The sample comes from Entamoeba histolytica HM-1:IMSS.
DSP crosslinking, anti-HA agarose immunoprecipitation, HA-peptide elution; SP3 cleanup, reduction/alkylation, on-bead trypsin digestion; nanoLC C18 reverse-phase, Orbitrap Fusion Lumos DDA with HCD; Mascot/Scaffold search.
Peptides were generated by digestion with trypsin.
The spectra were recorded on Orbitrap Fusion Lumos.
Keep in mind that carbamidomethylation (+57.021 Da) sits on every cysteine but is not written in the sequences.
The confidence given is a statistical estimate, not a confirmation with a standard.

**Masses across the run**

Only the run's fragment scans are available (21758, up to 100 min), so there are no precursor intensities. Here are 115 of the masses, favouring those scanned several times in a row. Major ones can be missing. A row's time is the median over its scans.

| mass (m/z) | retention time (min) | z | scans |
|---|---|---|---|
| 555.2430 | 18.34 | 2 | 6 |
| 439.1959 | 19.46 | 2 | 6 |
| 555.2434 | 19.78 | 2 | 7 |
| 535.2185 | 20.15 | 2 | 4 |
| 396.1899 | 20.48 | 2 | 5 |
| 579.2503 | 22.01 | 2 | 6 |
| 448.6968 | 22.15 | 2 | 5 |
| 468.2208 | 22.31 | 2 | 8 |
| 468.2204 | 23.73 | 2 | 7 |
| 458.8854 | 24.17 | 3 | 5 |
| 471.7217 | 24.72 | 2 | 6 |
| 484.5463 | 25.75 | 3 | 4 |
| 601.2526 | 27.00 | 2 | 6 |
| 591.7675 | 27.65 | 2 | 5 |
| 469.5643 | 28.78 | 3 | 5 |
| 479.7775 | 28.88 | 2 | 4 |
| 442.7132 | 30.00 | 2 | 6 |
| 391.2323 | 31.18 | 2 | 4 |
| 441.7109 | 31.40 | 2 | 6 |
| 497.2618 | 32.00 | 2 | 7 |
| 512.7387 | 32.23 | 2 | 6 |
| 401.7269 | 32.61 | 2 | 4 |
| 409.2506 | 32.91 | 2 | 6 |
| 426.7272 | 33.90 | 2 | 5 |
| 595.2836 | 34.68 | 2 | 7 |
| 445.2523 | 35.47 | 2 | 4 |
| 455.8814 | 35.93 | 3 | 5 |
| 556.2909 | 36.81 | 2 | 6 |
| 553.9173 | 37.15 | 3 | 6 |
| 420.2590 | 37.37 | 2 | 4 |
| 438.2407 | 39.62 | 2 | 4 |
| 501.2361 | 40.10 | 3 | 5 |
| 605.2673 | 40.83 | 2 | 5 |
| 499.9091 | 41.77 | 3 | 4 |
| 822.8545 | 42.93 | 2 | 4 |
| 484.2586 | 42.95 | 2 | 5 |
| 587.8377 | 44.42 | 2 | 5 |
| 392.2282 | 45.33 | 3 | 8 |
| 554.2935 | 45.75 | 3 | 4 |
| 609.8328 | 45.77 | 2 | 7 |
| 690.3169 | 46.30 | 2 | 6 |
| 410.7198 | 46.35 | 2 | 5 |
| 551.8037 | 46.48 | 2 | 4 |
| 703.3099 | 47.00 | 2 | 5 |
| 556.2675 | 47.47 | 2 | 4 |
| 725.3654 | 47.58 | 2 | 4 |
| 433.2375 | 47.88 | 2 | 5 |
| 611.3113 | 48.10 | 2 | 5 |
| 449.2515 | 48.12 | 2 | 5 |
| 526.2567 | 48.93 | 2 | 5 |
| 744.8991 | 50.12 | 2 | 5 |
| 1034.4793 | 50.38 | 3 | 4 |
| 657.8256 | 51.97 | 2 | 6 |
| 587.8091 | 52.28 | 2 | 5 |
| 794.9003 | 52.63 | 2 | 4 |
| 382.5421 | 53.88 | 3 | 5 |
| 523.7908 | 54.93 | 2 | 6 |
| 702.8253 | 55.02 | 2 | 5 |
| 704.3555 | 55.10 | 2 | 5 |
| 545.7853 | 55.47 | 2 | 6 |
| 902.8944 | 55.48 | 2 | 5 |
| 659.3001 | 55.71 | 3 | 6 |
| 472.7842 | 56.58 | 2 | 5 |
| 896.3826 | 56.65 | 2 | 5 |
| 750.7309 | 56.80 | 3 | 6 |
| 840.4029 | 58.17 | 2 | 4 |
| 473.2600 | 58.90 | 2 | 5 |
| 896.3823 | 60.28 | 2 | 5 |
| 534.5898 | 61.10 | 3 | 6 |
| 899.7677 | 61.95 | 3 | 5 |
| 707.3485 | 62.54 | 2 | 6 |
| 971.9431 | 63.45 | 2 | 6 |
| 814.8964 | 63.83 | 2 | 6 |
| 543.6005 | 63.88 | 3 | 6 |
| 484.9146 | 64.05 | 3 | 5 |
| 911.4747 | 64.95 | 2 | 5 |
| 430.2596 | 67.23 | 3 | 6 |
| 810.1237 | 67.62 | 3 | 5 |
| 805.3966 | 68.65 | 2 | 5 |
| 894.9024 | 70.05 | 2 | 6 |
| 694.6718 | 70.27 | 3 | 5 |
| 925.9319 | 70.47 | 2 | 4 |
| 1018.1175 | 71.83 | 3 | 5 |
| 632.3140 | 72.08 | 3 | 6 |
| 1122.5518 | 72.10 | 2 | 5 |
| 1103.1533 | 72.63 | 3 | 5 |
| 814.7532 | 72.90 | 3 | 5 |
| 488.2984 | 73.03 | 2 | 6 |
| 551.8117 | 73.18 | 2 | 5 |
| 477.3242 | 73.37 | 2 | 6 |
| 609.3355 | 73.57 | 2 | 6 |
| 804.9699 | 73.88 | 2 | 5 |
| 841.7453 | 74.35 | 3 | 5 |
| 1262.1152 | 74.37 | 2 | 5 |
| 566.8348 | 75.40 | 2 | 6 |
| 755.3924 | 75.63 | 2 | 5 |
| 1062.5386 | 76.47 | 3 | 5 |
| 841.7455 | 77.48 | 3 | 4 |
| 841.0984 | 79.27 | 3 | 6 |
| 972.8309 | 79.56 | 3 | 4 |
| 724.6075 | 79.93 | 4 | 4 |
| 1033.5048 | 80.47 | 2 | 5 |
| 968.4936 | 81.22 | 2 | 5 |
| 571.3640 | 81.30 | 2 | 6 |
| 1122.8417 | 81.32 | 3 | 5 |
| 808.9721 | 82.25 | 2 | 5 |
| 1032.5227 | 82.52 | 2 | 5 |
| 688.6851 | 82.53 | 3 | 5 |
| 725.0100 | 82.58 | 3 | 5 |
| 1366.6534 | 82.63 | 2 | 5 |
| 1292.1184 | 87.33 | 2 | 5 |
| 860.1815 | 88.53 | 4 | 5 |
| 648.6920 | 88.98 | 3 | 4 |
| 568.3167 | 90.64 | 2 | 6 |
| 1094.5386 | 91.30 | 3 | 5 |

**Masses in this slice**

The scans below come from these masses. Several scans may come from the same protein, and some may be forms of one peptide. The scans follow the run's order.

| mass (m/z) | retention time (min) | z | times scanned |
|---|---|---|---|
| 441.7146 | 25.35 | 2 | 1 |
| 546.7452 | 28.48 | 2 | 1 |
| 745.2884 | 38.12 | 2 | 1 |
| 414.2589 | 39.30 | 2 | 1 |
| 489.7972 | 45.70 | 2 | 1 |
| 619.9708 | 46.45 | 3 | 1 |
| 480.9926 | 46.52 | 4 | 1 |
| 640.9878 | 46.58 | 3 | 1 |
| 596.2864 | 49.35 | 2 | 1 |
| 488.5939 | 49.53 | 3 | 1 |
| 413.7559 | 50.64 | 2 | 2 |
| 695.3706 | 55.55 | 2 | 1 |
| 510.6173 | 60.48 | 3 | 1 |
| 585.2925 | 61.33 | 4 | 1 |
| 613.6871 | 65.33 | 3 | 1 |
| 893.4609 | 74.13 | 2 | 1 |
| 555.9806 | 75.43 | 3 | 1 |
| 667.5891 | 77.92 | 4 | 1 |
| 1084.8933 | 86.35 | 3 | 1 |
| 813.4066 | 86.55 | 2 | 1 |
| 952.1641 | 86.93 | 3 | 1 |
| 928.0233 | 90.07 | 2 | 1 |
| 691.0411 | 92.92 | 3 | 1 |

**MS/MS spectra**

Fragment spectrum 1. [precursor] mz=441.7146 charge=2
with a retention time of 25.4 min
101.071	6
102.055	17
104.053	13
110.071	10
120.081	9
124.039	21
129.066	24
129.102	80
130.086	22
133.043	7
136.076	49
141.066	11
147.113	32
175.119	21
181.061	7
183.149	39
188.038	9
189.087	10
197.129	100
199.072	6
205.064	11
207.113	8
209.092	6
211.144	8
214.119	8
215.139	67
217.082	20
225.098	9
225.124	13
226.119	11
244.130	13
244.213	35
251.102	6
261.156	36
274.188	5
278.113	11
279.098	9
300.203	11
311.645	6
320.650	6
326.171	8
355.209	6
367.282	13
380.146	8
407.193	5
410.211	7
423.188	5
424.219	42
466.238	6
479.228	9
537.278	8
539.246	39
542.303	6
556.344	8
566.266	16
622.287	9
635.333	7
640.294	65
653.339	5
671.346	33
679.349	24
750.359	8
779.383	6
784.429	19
Matches:
* EITDYNK (very high)
Protein: dihydropyrimidine dehydrogenase (NADP(+)) (EHI_012980, C4LX69)
Peak identities: 102.055: a1, 129.102: y1-H2O, 130.086: y1-NH3, 136.076: imm Y, 147.113: y1, 215.139: a2, 225.124: b2-H2O, 244.130: y2-NH3, 261.156: y2, 311.645: y5-H2O^2, 320.650: y5^2, 326.171: b3-H2O, 380.146: internal TDY, 407.193: y3-NH3, 424.219: y3, 539.246: y4, 622.287: y5-H2O, 640.294: y5

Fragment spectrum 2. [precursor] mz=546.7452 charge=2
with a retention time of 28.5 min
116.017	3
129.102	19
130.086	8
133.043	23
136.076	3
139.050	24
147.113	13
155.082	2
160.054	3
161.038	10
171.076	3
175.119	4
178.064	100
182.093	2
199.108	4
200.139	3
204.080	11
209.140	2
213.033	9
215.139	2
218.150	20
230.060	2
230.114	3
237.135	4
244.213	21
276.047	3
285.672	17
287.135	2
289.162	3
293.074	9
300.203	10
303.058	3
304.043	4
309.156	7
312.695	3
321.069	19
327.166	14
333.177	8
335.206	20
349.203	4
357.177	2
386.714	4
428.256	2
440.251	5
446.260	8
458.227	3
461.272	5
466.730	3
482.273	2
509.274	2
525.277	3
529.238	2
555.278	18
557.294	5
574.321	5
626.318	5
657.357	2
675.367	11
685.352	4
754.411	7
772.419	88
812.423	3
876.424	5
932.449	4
Matches:
* CCPTQLDAK (very high)
Protein: dihydropyrimidine dehydrogenase (NADP(+)) (EHI_012980, C4LX69)
Peak identities: 129.102: y1-H2O, 130.086: y1-NH3, 133.043: a1, 147.113: y1, 200.139: y2-H2O, 218.150: y2, 293.074: a2, 303.058: b2-H2O, 309.156: internal PTQ-H2O, 321.069: b2, 327.166: internal PTQ, 333.177: y3, 357.177: internal QLD, 386.714: y7^2, 440.251: internal PTQL, 446.260: y4, 458.227: internal TQLD, 466.730: y8^2, 555.278: internal PTQLD, 557.294: y5-NH3, 574.321: y5, 626.318: internal PTQLDA, 657.357: y6-H2O, 675.367: y6, 754.411: y7-H2O, 772.419: y7, 932.449: y8

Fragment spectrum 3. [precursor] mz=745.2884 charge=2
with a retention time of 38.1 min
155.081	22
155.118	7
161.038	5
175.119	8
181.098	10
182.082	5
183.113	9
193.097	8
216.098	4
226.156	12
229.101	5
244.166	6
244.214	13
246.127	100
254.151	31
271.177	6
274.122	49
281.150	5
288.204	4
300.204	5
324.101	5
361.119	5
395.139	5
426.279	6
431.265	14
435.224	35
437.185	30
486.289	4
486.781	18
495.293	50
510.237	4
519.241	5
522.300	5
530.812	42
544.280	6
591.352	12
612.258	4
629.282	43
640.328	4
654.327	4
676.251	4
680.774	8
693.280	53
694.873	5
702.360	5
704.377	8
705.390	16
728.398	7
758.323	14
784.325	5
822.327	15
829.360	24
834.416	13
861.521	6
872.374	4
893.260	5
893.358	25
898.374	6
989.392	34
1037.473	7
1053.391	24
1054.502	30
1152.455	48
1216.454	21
Matches:
* CLYCAEPNCM(+15.99)R (very high)
Protein: dihydropyrimidine dehydrogenase (NADP(+)) (EHI_012980, C4LX69)
Peak identities: 175.119: y1, 246.127: a2, 274.122: b2, 361.119: internal CAE, 395.139: internal YCA, 437.185: b3, 629.282: y5-CH4SO, 676.251: y5-NH3, 693.280: y5, 758.323: y6-CH4SO, 822.327: y6, 829.360: y7-CH4SO, 893.358: y7, 989.392: y8-CH4SO, 1053.391: y8, 1152.455: y9-CH4SO, 1216.454: y9

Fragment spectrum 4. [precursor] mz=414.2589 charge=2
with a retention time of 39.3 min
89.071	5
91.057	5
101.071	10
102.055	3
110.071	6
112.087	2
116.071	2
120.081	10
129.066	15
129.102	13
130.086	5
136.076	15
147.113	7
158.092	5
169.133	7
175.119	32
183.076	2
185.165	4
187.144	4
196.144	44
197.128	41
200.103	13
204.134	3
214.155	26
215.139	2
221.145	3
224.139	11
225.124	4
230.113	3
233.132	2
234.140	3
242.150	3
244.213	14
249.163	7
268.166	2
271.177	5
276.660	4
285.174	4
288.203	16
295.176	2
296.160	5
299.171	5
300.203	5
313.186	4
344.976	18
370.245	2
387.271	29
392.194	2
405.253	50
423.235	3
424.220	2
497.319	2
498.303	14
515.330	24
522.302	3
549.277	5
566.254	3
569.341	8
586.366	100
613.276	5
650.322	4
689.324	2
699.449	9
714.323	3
Matches:
* QIAQVLR (very high)
Protein: dihydropyrimidine dehydrogenase (NADP(+)) (EHI_012980, C4LX69)
Peak identities: 101.071: a1, 112.087: imm R-NH3, 158.092: y1-NH3, 175.119: y1, 200.103: internal AQ, 214.155: a2, 224.139: b2-H2O, 225.124: b2-NH3, 242.150: b2, 271.177: y2-NH3, 285.174: y5-NH3^2, 288.203: y2, 295.176: b3-H2O, 296.160: b3-NH3, 299.171: internal AQV, 313.186: b3, 370.245: y3-NH3, 387.271: y3, 405.253: prec-H2O^2, 423.235: b4-H2O, 424.220: b4-NH3, 497.319: y4-H2O, 498.303: y4-NH3, 515.330: y4, 522.302: b5-H2O, 569.341: y5-NH3, 586.366: y5, 699.449: y6

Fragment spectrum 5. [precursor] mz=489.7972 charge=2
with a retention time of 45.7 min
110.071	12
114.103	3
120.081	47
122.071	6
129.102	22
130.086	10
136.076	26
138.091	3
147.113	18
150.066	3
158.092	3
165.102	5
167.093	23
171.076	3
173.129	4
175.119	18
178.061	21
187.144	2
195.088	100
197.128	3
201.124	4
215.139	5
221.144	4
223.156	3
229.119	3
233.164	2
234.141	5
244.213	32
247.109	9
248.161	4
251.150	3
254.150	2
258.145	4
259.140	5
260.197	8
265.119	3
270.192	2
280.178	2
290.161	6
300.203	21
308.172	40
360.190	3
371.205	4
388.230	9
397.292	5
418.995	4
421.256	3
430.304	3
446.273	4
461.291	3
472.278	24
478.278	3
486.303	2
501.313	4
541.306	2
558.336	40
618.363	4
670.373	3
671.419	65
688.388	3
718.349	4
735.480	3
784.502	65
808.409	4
Matches:
* GHLLGIGGVR (very high)
Protein: dihydropyrimidine dehydrogenase (NADP(+)) (EHI_012980, C4LX69)
Peak identities: 110.071: imm H, 158.092: y1-NH3, 167.093: a2, 175.119: y1, 195.088: b2, 223.156: internal HL-CO, 251.150: internal HL, 280.178: a3, 290.161: b3-H2O, 308.172: b3, 371.205: y4-NH3, 388.230: y4, 421.256: b4, 478.278: b5, 501.313: y5, 541.306: y6-NH3, 558.336: y6, 671.419: y7, 784.502: y8

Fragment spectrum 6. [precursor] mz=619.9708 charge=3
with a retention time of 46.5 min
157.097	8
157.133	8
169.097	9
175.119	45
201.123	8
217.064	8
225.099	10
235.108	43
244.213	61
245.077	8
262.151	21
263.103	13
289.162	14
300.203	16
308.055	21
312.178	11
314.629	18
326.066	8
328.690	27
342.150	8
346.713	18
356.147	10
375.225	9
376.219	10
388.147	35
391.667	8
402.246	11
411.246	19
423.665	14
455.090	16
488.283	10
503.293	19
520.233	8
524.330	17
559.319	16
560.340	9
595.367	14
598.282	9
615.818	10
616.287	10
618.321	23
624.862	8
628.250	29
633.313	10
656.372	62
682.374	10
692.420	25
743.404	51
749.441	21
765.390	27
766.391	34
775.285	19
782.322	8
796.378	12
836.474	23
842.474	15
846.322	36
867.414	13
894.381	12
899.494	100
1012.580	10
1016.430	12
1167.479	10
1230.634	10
Matches:
* SHNAM(+15.99)AM(+15.99)AIGVSPAAIER (very high)
Protein: dihydropyrimidine dehydrogenase (NADP(+)) (EHI_012980, C4LX69)
Peak identities: 157.097: internal GV, 169.097: internal PA, 175.119: y1, 225.099: b2, 314.629: b6^2, 328.690: y6^2, 388.147: b7^2, 423.665: b8^2, 488.283: y4, 559.319: y5, 628.250: b6, 656.372: y6, 743.404: y7, 775.285: b7, 782.322: b8-CH4SO, 842.474: y8, 846.322: b8, 899.494: y9, 1012.580: y10, 1016.430: b10

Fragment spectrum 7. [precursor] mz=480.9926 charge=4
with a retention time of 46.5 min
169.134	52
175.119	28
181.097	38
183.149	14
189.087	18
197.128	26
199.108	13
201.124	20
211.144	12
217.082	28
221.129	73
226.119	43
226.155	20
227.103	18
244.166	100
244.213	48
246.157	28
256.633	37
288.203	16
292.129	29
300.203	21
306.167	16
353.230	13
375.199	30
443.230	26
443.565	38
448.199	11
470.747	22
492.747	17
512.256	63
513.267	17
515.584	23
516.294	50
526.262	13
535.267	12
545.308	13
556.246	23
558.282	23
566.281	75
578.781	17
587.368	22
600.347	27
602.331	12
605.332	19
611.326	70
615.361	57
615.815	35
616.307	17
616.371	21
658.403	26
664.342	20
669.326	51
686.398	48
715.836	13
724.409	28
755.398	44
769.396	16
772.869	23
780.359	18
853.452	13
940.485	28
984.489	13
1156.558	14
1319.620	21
Matches:
* TFKPQYSESEIVHEAR (very high)
Protein: dihydropyrimidine dehydrogenase (NADP(+)) (EHI_012980, C4LX69)
Peak identities: 175.119: y1, 221.129: a2, 246.157: y2, 256.633: y4^2, 306.167: y5^2, 375.199: y3, 470.747: y8^2, 512.256: y4, 515.584: y13^3, 526.262: y9-H2O^2, 535.267: y9^2, 558.282: y14^3, 578.781: y10^2, 602.331: b5, 611.326: y5, 715.836: y12-NH3^2, 724.409: y6, 772.869: y13^2, 853.452: y7, 940.485: y8, 1156.558: y10, 1319.620: y11
Further peaks fit a co-eluting peptide: RPVYVAPEGLDPK (3+, m/z 480.93): 244.166: y2, 353.230: b3, 516.294: b4, 615.361: b5, 686.398: b6, 755.398: y7

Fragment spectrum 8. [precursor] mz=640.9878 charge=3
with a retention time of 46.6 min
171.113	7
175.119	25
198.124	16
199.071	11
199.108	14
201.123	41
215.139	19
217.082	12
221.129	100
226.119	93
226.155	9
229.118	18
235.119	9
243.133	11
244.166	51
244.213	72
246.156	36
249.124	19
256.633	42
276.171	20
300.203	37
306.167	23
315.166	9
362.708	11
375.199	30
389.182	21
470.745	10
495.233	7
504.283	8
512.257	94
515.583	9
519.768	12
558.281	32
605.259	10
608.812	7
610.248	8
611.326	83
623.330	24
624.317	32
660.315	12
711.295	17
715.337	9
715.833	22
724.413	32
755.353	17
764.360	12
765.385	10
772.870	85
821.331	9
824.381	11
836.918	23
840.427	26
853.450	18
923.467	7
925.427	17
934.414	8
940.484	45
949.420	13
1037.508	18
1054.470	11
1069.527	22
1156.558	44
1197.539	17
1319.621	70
Same neutral mass as scan 7, at another charge and at about the same time. The peaks in common include that scan's y7, y8, y8^2, y10, y11, y13^2, y13^3 and y14^3.
Matches:
* TFKPQYSESEIVHEAR (very high)
Protein: dihydropyrimidine dehydrogenase (NADP(+)) (EHI_012980, C4LX69)
Peak identities: 175.119: y1, 198.124: internal PQ-CO, 199.071: internal SE-H2O, 215.139: internal EI-CO, 217.082: internal SE, 221.129: a2, 226.119: internal PQ, 226.155: internal KP, 243.133: internal EI, 246.156: y2, 249.124: b2, 256.633: y4^2, 276.171: internal FK, 306.167: y5^2, 362.708: y6^2, 375.199: y3, 389.182: internal PQY, 470.745: y8^2, 495.233: y4-NH3, 512.257: y4, 515.583: y13^3, 558.281: y14^3, 605.259: internal PQYSE, 611.326: y5, 660.315: y11^2, 715.337: y12-H2O^2, 715.833: y12-NH3^2, 724.413: y6, 764.360: y13-NH3^2, 772.870: y13^2, 836.918: y14^2, 853.450: y7, 940.484: y8, 1069.527: y9, 1156.558: y10, 1197.539: b10, 1319.621: y11

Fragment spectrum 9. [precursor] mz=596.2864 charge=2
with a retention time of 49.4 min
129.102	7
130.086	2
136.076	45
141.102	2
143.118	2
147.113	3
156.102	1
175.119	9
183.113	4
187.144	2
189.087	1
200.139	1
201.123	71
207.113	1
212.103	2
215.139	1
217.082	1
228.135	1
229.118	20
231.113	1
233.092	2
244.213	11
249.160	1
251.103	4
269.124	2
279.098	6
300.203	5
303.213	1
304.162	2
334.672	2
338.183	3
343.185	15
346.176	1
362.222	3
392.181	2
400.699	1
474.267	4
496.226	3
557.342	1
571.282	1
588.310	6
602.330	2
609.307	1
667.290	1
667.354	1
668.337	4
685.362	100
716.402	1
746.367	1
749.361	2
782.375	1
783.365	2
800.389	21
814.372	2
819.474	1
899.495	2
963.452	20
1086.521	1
Matches:
* DLYDPNGIER (very high)
Protein: dihydropyrimidine dehydrogenase (NADP(+)) (EHI_012980, C4LX69)
Peak identities: 136.076: imm Y, 175.119: y1, 201.123: a2, 212.103: internal PN, 229.118: b2, 251.103: internal YD-CO, 269.124: internal PNG, 279.098: internal YD, 304.162: y2, 334.672: y6-NH3^2, 343.185: y6^2, 392.181: b3, 400.699: y7^2, 474.267: y4, 571.282: y5-NH3, 588.310: y5, 667.354: y6-H2O, 668.337: y6-NH3, 685.362: y6, 782.375: y7-H2O, 783.365: y7-NH3, 800.389: y7, 963.452: y8

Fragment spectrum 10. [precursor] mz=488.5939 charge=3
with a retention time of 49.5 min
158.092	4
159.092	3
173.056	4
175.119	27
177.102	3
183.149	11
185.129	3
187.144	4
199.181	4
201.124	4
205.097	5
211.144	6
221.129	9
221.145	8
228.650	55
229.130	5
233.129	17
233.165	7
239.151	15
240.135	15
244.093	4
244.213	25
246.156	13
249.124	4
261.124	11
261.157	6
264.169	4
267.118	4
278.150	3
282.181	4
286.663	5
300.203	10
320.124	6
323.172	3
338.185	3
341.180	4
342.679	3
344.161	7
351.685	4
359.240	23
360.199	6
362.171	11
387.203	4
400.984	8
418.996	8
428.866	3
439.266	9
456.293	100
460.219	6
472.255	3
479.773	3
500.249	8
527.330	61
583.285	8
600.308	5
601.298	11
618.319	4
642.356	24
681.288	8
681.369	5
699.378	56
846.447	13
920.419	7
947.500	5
Matches:
* QKPYTFGDAPLAR (very high)
Protein: dihydropyrimidine dehydrogenase (NADP(+)) (EHI_012980, C4LX69)
Peak identities: 158.092: y1-NH3, 173.056: internal GD, 175.119: y1, 177.102: internal FG-CO, 183.149: internal PL-CO, 185.129: internal LA, 205.097: internal FG, 211.144: internal PL, 221.129: internal TF-CO, 228.650: y4^2, 229.130: y2-NH3, 233.129: internal PY-CO, 239.151: b2-H2O, 240.135: b2-NH3, 244.093: internal GDA, 246.156: y2, 249.124: internal TF, 261.124: internal PY, 264.169: y5^2, 282.181: internal APL, 320.124: internal FGD, 344.161: internal PYT-H2O, 359.240: y3, 362.171: internal PYT, 439.266: y4-NH3, 456.293: y4, 460.219: b8-H2O^2, 500.249: b4-NH3, 527.330: y5, 600.308: b5-H2O, 601.298: b5-NH3, 618.319: b5, 642.356: y6, 681.288: internal PYTFGD, 681.369: y7-H2O, 699.378: y7, 846.447: y8, 920.419: b8-NH3, 947.500: y9

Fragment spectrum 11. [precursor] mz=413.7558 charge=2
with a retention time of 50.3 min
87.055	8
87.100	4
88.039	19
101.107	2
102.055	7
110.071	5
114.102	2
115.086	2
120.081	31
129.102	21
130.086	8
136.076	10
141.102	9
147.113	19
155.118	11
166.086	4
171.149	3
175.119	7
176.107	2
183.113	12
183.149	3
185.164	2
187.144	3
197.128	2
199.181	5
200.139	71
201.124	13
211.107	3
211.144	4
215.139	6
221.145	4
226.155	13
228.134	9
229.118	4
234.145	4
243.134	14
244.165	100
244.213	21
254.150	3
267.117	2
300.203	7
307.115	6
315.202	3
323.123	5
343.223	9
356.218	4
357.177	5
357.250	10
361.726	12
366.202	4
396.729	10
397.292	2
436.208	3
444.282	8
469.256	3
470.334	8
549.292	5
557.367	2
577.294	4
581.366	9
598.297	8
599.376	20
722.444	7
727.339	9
Matches:
* NIEIIPK (very high)
Protein: dihydropyrimidine dehydrogenase (NADP(+)) (EHI_012980, C4LX69)
Peak identities: 87.055: a1, 101.107: imm K, 102.055: imm E, 129.102: y1-H2O, 130.086: y1-NH3, 147.113: y1, 183.149: internal IP-CO, 200.139: a2, 211.107: b2-NH3, 211.144: internal IP, 215.139: internal IE-CO, 226.155: y2-H2O, 228.134: b2, 243.134: internal IE, 244.165: y2, 356.218: internal IEI, 357.177: b3, 357.250: y3, 470.334: y4, 581.366: y5-H2O, 599.376: y5

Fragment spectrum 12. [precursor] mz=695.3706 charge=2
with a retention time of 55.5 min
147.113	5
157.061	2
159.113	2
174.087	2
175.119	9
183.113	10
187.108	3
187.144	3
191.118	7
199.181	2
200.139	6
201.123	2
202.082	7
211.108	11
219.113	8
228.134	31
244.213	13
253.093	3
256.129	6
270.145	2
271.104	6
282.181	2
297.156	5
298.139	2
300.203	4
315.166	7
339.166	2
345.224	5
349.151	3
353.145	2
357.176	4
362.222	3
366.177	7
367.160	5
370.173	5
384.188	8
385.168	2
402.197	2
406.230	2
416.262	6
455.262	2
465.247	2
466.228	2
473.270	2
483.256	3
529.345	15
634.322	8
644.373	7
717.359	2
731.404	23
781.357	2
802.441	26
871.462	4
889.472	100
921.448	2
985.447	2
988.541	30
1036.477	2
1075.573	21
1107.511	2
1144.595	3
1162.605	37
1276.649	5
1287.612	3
Matches:
* LNSSVSASDIAGLR (very high)
Protein: dihydropyrimidine dehydrogenase (NADP(+)) (EHI_012980, C4LX69)
Peak identities: 159.113: internal SV-CO, 174.087: internal NS-CO, 175.119: y1, 187.108: internal SV, 200.139: a2, 202.082: internal NS, 211.108: b2-NH3, 228.134: b2, 297.156: b3-H2O, 298.139: b3-NH3, 315.166: b3, 345.224: y3, 357.176: internal DIAG, 384.188: b4-H2O, 385.168: b4-NH3, 402.197: b4, 416.262: y4, 483.256: b5-H2O, 529.345: y5, 644.373: y6, 731.404: y7, 802.441: y8, 871.462: y9-H2O, 889.472: y9, 988.541: y10, 1075.573: y11, 1144.595: y12-H2O, 1162.605: y12, 1276.649: y13
Further peaks fit a co-eluting peptide: FAADGFM(+15.99)PMGTTK (2+, m/z 695.31): 147.113: y1, 219.113: b2, 406.230: y4, 634.322: y6, 781.357: y7, 985.447: y9

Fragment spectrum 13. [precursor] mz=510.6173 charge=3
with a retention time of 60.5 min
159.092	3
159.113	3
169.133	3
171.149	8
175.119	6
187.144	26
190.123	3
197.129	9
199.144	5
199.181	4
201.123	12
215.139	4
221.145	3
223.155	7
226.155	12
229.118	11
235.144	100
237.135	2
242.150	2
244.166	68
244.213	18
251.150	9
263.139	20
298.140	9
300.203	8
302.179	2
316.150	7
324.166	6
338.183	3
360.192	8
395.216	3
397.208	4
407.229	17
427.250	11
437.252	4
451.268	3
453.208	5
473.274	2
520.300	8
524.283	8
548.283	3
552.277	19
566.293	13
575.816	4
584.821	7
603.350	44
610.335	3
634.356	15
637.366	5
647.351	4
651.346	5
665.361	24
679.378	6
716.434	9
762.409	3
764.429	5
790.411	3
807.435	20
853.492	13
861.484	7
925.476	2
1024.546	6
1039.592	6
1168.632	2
Matches:
* YVVESVHIPVYPK (very high)
Protein: dihydropyrimidine dehydrogenase (NADP(+)) (EHI_012980, C4LX69)
Peak identities: 169.133: internal PV-CO, 171.149: internal VV-CO, 197.129: internal PV, 199.144: internal VV, 201.123: internal VE-CO, 223.155: internal HI-CO, 226.155: y2-H2O, 229.118: internal VE, 235.144: a2, 237.135: internal VH, 244.166: y2, 251.150: internal HI, 263.139: b2, 298.140: internal VES-H2O, 302.179: y5^2, 316.150: internal VES, 324.166: internal SVH, 360.192: internal PVY, 407.229: y3, 427.250: y7^2, 437.252: internal SVHI, 453.208: internal ESVH, 473.274: internal IPVY, 520.300: y9^2, 575.816: y10-H2O^2, 584.821: y10^2, 603.350: y5, 634.356: y11^2, 716.434: y6, 853.492: y7, 1024.546: b9, 1039.592: y9, 1168.632: y10

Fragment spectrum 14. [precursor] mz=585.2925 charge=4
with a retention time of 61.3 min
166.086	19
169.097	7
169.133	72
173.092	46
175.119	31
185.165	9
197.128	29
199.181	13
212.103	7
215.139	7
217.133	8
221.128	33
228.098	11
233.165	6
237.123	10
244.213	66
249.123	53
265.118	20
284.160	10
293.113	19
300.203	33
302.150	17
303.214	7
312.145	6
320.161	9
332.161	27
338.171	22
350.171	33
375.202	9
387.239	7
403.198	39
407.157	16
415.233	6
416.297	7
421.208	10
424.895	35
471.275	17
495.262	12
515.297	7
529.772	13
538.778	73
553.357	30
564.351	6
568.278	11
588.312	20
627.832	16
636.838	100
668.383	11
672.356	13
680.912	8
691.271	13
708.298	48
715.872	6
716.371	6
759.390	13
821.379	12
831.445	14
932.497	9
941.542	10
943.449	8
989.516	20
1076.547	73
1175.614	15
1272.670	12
Matches:
* YENPFGISSAPVSGTYDHLKR (very high)
Protein: dihydropyrimidine dehydrogenase (NADP(+)) (EHI_012980, C4LX69)
Peak identities: 169.097: internal AP, 169.133: internal PV-CO, 175.119: y1, 197.128: internal PV, 212.103: internal NP, 265.118: a2, 284.160: internal PVS, 293.113: b2, 302.150: internal PFG, 303.214: y2, 407.157: b3, 415.233: internal PFGI, 416.297: y3, 424.895: y11^3, 495.262: y8^2, 529.772: y9-H2O^2, 538.778: y9^2, 553.357: y4, 588.312: y10^2, 627.832: y11-H2O^2, 636.838: y11^2, 668.383: y5, 672.356: y12^2, 691.271: b6-NH3, 708.298: b6, 715.872: y13^2, 716.371: y13^2+i, 759.390: y14^2, 821.379: b7, 831.445: y6, 932.497: y7, 989.516: y8, 1076.547: y9, 1175.614: y10, 1272.670: y11

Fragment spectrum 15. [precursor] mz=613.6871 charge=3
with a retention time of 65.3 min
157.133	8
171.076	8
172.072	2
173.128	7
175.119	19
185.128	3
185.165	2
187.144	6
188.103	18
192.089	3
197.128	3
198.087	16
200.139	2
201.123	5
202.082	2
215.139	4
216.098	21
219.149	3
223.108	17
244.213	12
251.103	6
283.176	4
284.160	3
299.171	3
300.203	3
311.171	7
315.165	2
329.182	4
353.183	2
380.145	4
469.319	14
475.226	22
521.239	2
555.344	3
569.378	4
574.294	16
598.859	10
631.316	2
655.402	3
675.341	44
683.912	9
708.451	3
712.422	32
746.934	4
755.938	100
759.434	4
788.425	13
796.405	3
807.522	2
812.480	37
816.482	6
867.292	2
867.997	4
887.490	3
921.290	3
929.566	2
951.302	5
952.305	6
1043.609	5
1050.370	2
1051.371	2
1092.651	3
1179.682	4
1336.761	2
Matches:
* NTISGGLSGDLVRPIAIR (very high)
Protein: dihydropyrimidine dehydrogenase (NADP(+)) (EHI_012980, C4LX69)
Peak identities: 157.133: internal IA-CO, 173.128: internal IS-CO, 175.119: y1, 185.128: internal IA, 187.144: internal TI-CO, 188.103: a2, 197.128: internal TI-H2O, 198.087: b2-H2O, 201.123: internal IS, 202.082: internal SGG, 215.139: internal TI, 216.098: b2, 311.171: b3-H2O, 315.165: internal ISGG, 329.182: b3, 469.319: y8^2, 555.344: y10^2, 569.378: y5, 598.859: y11^2, 655.402: y12^2, 683.912: y13^2, 708.451: y6-NH3, 712.422: y14^2, 746.934: y15-H2O^2, 755.938: y15^2, 807.522: y7-NH3, 812.480: y16^2, 1092.651: y10-NH3, 1179.682: y11-NH3

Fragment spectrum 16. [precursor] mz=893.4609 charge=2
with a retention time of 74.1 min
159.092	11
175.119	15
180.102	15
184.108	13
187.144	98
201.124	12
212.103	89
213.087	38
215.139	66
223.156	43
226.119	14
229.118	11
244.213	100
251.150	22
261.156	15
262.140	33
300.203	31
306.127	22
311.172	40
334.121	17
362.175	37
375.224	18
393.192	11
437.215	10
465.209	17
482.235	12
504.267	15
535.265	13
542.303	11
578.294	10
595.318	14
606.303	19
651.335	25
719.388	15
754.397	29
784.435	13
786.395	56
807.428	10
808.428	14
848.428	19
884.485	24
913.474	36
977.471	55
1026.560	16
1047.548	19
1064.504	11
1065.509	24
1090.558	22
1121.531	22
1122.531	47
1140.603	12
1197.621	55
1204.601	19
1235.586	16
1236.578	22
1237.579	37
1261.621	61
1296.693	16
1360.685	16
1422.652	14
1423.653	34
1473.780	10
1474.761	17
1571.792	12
Matches:
* LTPNVGNIEELAAAAM(+15.99)R (very high)
Protein: dihydropyrimidine dehydrogenase (NADP(+)) (EHI_012980, C4LX69)
Peak identities: 175.119: y1, 187.144: a2, 215.139: b2, 311.172: internal PNV, 393.192: y3, 482.235: internal PNVGN, 535.265: y5, 542.303: y6-CH4SO, 595.318: internal PNVGNI, 606.303: y6, 719.388: y7, 754.397: y15-CH4SO^2, 784.435: y8-CH4SO, 786.395: y15^2, 848.428: y8, 913.474: y9-CH4SO, 977.471: y9, 1026.560: y10-CH4SO, 1090.558: y10, 1140.603: y11-CH4SO, 1197.621: y12-CH4SO, 1204.601: y11, 1261.621: y12, 1296.693: y13-CH4SO, 1360.685: y13, 1571.792: y15
Further peaks fit a co-eluting peptide: TIM(+15.99)WNGPCGVFEIDK (2+, m/z 891.91): 262.140: y2, 362.175: b3, 375.224: y3, 504.267: y4, 651.335: y5, 807.428: y7, 1064.504: y9, 1121.531: y10

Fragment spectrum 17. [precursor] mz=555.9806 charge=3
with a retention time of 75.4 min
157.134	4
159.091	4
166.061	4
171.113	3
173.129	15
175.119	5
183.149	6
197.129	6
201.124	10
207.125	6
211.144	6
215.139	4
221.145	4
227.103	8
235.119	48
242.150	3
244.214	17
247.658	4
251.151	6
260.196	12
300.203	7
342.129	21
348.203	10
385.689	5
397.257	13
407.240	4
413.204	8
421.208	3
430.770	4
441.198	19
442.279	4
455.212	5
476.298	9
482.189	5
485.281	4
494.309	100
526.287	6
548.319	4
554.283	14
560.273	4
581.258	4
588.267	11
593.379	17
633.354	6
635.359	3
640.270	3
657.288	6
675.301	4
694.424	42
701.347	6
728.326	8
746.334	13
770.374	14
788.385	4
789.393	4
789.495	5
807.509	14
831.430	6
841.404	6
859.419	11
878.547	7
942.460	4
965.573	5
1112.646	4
Matches:
* IPEDVFSALTVPHLK (very high)
Protein: Leucine-rich repeat containing protein (EHI_134680, C4M017)
Peak identities: 173.129: internal TV-CO, 183.149: a2, 197.129: internal VP, 201.124: internal TV, 207.125: internal PH-CO, 211.144: b2, 215.139: internal LT, 227.103: internal PE, 235.119: internal PH, 247.658: y4^2, 251.151: internal HL, 260.196: y2, 342.129: internal PED, 348.203: internal PHL, 397.257: y3, 430.770: y8-H2O^2, 441.198: internal PEDV, 455.212: b4, 476.298: y4-H2O, 494.309: y4, 526.287: a5, 548.319: y10-NH3^2, 554.283: b5, 588.267: internal PEDVF, 593.379: y5, 675.301: internal PEDVFS, 694.424: y6, 701.347: b6, 770.374: b7-H2O, 788.385: b7, 789.495: y7-H2O, 807.509: y7, 831.430: a8, 841.404: b8-H2O, 859.419: b8, 878.547: y8, 965.573: y9, 1112.646: y10

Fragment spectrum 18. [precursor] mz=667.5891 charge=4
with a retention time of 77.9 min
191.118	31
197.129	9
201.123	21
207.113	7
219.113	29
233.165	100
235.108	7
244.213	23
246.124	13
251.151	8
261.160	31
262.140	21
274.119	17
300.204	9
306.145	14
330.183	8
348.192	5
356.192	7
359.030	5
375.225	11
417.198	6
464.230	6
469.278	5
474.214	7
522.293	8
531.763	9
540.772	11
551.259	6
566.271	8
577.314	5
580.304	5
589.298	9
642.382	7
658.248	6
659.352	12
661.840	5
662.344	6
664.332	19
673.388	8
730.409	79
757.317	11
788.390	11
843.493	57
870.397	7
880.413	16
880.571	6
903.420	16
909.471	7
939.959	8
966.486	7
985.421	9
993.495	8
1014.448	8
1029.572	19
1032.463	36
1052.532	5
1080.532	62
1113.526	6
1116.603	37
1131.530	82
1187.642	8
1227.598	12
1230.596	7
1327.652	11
Matches:
* LFSLTDIHLEGNPVVEDEHFIDK (very high)
Protein: Leucine-rich repeat containing protein (EHI_134680, C4M017)
Peak identities: 233.165: a2, 261.160: b2, 262.140: y2, 330.183: y5^2, 348.192: b3, 375.225: y3, 417.198: internal SLTD, 522.293: y4, 566.271: y9^2, 659.352: y5, 661.840: b12-H2O^2, 662.344: b12-H2O^2+i, 664.332: y11^2, 788.390: y6, 903.420: y7, 1014.448: y8-H2O, 1032.463: y8, 1113.526: y9-H2O, 1131.530: y9, 1230.596: y10, 1327.652: y11

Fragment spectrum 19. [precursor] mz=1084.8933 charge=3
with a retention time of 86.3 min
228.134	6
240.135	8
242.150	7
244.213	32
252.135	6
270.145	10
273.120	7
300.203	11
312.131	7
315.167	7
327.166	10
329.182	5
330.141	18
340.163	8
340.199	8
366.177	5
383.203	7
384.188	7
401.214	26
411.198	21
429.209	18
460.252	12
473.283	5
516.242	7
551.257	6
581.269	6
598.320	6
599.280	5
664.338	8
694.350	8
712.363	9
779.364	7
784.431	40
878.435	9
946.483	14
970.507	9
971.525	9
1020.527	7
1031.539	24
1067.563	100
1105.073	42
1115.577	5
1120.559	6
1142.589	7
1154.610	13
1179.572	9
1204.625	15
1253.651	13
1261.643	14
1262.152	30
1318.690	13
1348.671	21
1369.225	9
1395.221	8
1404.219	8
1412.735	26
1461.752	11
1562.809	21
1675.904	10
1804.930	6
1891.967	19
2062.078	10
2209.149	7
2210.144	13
Matches:
* GGASGVSTINTVFGISEITLSGHPWPQVGVER (very high)
Protein: dihydropyrimidine dehydrogenase (NADP(+)) (EHI_012980, C4LX69)
Peak identities: 228.134: internal IN, 273.120: b4, 312.131: b5-H2O, 315.167: internal NTV, 329.182: internal TIN, 330.141: b5, 401.214: a6, 411.198: b6-H2O, 429.209: b6, 460.252: y4, 516.242: b7, 599.280: b8-H2O, 712.363: b9-H2O, 784.431: y7, 946.483: y17^2, 970.507: y8, 1031.539: y19^2, 1067.563: y9, 1105.073: y20^2, 1154.610: y21^2, 1204.625: y10, 1253.651: y23-NH3^2, 1261.643: y11, 1262.152: y23^2, 1318.690: y24^2, 1348.671: y12, 1369.225: y25^2, 1404.219: y26-NH3^2, 1412.735: y26^2, 1461.752: y13, 1562.809: y14, 1675.904: y15, 1804.930: y16, 1891.967: y17, 2062.078: y19, 2209.149: y20, 2210.144: y20+i

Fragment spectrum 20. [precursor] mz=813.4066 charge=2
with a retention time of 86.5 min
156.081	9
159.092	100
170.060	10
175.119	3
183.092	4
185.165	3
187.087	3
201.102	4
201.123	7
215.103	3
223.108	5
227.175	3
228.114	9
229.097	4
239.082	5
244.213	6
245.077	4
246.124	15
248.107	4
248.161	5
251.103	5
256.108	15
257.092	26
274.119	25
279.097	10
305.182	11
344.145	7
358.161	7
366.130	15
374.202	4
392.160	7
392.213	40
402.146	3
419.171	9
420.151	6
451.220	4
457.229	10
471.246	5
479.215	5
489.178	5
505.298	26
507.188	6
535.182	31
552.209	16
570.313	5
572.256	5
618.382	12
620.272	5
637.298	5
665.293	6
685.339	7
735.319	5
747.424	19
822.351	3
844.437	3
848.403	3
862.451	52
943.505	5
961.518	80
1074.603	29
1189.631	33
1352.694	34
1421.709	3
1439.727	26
Matches:
* WSYDIVDEIISGTK (very high)
Protein: dihydropyrimidine dehydrogenase (NADP(+)) (EHI_012980, C4LX69)
Peak identities: 159.092: imm W, 201.123: internal IS, 215.103: internal VD, 223.108: internal SY-CO, 227.175: internal II, 245.077: internal DE, 246.124: a2, 248.161: y2, 251.103: internal SY, 256.108: b2-H2O, 274.119: b2, 279.097: internal YD, 305.182: y3, 344.145: internal VDE, 358.161: internal DEI, 366.130: internal SYD, 374.202: y4-H2O, 392.213: y4, 419.171: b3-H2O, 457.229: internal IVDE, 471.246: internal DEII, 479.215: internal SYDI, 505.298: y5, 552.209: b4, 618.382: y6, 637.298: a5, 665.293: b5, 747.424: y7, 844.437: y8-H2O, 862.451: y8, 943.505: y9-H2O, 961.518: y9, 1074.603: y10, 1189.631: y11, 1352.694: y12, 1421.709: y13-H2O, 1439.727: y13

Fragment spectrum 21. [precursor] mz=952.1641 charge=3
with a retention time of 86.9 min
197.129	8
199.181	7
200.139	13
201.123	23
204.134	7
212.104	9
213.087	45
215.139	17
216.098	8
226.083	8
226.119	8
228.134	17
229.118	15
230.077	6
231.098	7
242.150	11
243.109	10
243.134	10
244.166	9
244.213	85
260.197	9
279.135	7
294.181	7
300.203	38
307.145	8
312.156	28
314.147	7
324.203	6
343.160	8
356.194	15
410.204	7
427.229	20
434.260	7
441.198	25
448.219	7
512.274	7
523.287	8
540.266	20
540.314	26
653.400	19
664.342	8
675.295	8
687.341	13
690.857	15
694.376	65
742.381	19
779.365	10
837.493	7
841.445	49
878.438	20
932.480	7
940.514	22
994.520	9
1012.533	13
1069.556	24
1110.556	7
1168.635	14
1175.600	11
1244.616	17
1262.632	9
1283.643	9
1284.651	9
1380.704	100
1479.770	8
Matches:
* INQALIETEYSLVPDVEVFPYSTVK (very high)
Protein: Leucine-rich repeat containing protein (EHI_134680, C4M017)
Peak identities: 197.129: internal VP, 200.139: a2, 201.123: internal SL, 213.087: internal PD, 215.139: internal IE-CO, 228.134: b2, 229.118: internal VE, 231.098: internal ET, 243.109: internal NQ, 243.134: internal IE, 312.156: internal VPD, 314.147: internal NQA, 356.194: b3, 410.204: b4-NH3, 427.229: b4, 434.260: y4, 441.198: internal PDVE, 523.287: b5-NH3, 540.266: internal PDVEV, 540.314: b5, 653.400: b6, 690.857: y12^2, 694.376: y6, 841.445: y7, 940.514: y8, 994.520: b9-H2O, 1012.533: b9, 1069.556: y9, 1168.635: y10, 1175.600: b10, 1244.616: b11-H2O, 1262.632: b11, 1283.643: y11, 1284.651: y11+i, 1380.704: y12, 1479.770: y13

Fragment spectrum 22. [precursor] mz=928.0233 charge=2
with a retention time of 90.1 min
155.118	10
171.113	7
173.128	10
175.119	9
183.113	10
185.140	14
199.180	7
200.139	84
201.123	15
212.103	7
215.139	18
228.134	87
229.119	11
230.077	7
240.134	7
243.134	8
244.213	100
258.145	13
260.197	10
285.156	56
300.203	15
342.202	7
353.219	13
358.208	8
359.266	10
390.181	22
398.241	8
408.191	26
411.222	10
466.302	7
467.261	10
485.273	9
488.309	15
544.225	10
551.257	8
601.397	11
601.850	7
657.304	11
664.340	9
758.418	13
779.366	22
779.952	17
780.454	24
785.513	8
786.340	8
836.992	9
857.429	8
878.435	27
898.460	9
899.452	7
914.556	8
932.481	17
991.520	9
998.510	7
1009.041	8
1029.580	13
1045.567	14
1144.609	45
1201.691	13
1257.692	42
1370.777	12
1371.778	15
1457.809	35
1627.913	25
Matches:
* NIGLSLLDDEALLEVIK (very high)
Protein: Leucine-rich repeat containing protein (EHI_134680, C4M017)
Peak identities: 171.113: internal IG, 173.128: internal LS-CO, 183.113: internal LS-H2O, 200.139: a2, 201.123: internal LS, 215.139: internal LE-CO, 228.134: b2, 229.119: internal LD, 240.134: internal GLS-H2O, 243.134: internal LE, 258.145: internal GLS, 260.197: y2, 285.156: b3, 342.202: internal LLD, 359.266: y3, 398.241: b4, 467.261: b5-H2O, 485.273: b5, 488.309: y4, 601.397: y5, 785.513: y7, 914.556: y8, 1029.580: y9, 1144.609: y10, 1257.692: y11, 1370.777: y12, 1371.778: y12+i, 1457.809: y13, 1627.913: y15

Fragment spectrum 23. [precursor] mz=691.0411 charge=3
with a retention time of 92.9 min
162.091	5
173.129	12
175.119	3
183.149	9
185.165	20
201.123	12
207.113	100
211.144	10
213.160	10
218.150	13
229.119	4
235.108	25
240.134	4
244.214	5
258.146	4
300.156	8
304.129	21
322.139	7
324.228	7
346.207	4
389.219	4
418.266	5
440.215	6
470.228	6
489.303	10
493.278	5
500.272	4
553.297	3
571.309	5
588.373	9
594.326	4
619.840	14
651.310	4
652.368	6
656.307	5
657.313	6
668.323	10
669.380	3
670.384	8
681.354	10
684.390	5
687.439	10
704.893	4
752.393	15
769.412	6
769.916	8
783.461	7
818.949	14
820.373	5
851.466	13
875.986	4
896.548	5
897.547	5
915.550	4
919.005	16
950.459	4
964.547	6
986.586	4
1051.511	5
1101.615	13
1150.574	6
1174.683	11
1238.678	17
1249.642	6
Matches:
* SFSIVEAVHDAEVVVASIAK (very high)
Protein: dihydropyrimidine dehydrogenase (NADP(+)) (EHI_012980, C4LX69)
Peak identities: 185.165: internal IV-CO, 201.123: y2-NH3, 207.113: a2, 213.160: internal IV, 218.150: y2, 229.119: internal VE, 235.108: b2, 240.134: internal VAS-H2O, 258.146: internal VAS, 300.156: internal VEA, 304.129: b3-H2O, 322.139: b3, 418.266: y4, 489.303: y5, 588.373: y6, 619.840: y12^2, 669.380: y13^2, 687.439: y7, 704.893: y14^2, 769.412: y15^2, 769.916: y15^2+i, 818.949: y16^2, 897.547: y9-H2O, 915.550: y9, 919.005: y18^2, 986.586: y10, 1101.615: y11, 1238.678: y12

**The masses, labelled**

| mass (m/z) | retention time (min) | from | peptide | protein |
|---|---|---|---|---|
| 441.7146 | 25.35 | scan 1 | EITDYNK | dihydropyrimidine dehydrogenase (NADP(+)) (C4LX69) |
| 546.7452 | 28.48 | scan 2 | CCPTQLDAK | dihydropyrimidine dehydrogenase (NADP(+)) (C4LX69) |
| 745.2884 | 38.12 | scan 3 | CLYCAEPNCM(+15.99)R | dihydropyrimidine dehydrogenase (NADP(+)) (C4LX69) |
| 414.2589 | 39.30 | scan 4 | QIAQVLR | dihydropyrimidine dehydrogenase (NADP(+)) (C4LX69) |
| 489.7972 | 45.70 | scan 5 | GHLLGIGGVR | dihydropyrimidine dehydrogenase (NADP(+)) (C4LX69) |
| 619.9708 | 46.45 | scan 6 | SHNAM(+15.99)AM(+15.99)AIGVSPAAIER | dihydropyrimidine dehydrogenase (NADP(+)) (C4LX69) |
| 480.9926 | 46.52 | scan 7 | TFKPQYSESEIVHEAR | dihydropyrimidine dehydrogenase (NADP(+)) (C4LX69) |
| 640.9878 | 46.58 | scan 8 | TFKPQYSESEIVHEAR | dihydropyrimidine dehydrogenase (NADP(+)) (C4LX69) |
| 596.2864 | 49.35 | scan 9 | DLYDPNGIER | dihydropyrimidine dehydrogenase (NADP(+)) (C4LX69) |
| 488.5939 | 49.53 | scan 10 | QKPYTFGDAPLAR | dihydropyrimidine dehydrogenase (NADP(+)) (C4LX69) |
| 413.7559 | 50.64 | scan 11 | NIEIIPK | dihydropyrimidine dehydrogenase (NADP(+)) (C4LX69) |
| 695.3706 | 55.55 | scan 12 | LNSSVSASDIAGLR | dihydropyrimidine dehydrogenase (NADP(+)) (C4LX69) |
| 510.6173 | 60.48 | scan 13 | YVVESVHIPVYPK | dihydropyrimidine dehydrogenase (NADP(+)) (C4LX69) |
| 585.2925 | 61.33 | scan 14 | YENPFGISSAPVSGTYDHLKR | dihydropyrimidine dehydrogenase (NADP(+)) (C4LX69) |
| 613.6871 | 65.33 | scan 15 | NTISGGLSGDLVRPIAIR | dihydropyrimidine dehydrogenase (NADP(+)) (C4LX69) |
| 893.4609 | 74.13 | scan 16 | LTPNVGNIEELAAAAM(+15.99)R | dihydropyrimidine dehydrogenase (NADP(+)) (C4LX69) |
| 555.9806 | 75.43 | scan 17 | IPEDVFSALTVPHLK | Leucine-rich repeat containing protein (C4M017) |
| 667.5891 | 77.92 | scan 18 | LFSLTDIHLEGNPVVEDEHFIDK | Leucine-rich repeat containing protein (C4M017) |
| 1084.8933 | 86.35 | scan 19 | GGASGVSTINTVFGISEITLSGHPWPQVGVER | dihydropyrimidine dehydrogenase (NADP(+)) (C4LX69) |
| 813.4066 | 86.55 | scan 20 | WSYDIVDEIISGTK | dihydropyrimidine dehydrogenase (NADP(+)) (C4LX69) |
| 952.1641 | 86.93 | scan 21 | INQALIETEYSLVPDVEVFPYSTVK | Leucine-rich repeat containing protein (C4M017) |
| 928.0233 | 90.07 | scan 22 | NIGLSLLDDEALLEVIK | Leucine-rich repeat containing protein (C4M017) |
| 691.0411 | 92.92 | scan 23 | SFSIVEAVHDAEVVVASIAK | dihydropyrimidine dehydrogenase (NADP(+)) (C4LX69) |

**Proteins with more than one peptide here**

- Scans 1, 2, 3, 4, 5, 6, 7, 8, 9, 10, 11, 12, 13, 14, 15, 16, 19, 20 and 23: 18 peptides of dihydropyrimidine dehydrogenase (NADP(+)) (EHI_012980, C4LX69). These scans cover residues 21-43, 45-64, 216-229, 242-254, 321-327, 342-351, 400-419, 447-467, 591-608, 612-698, 705-714 and 739-752 of its 901 residues.
- Scans 17, 18, 21 and 22: 4 peptides of Leucine-rich repeat containing protein (EHI_134680, C4M017). These scans cover residues 166-180, 266-288, 336-352 and 384-408 of its 537 residues.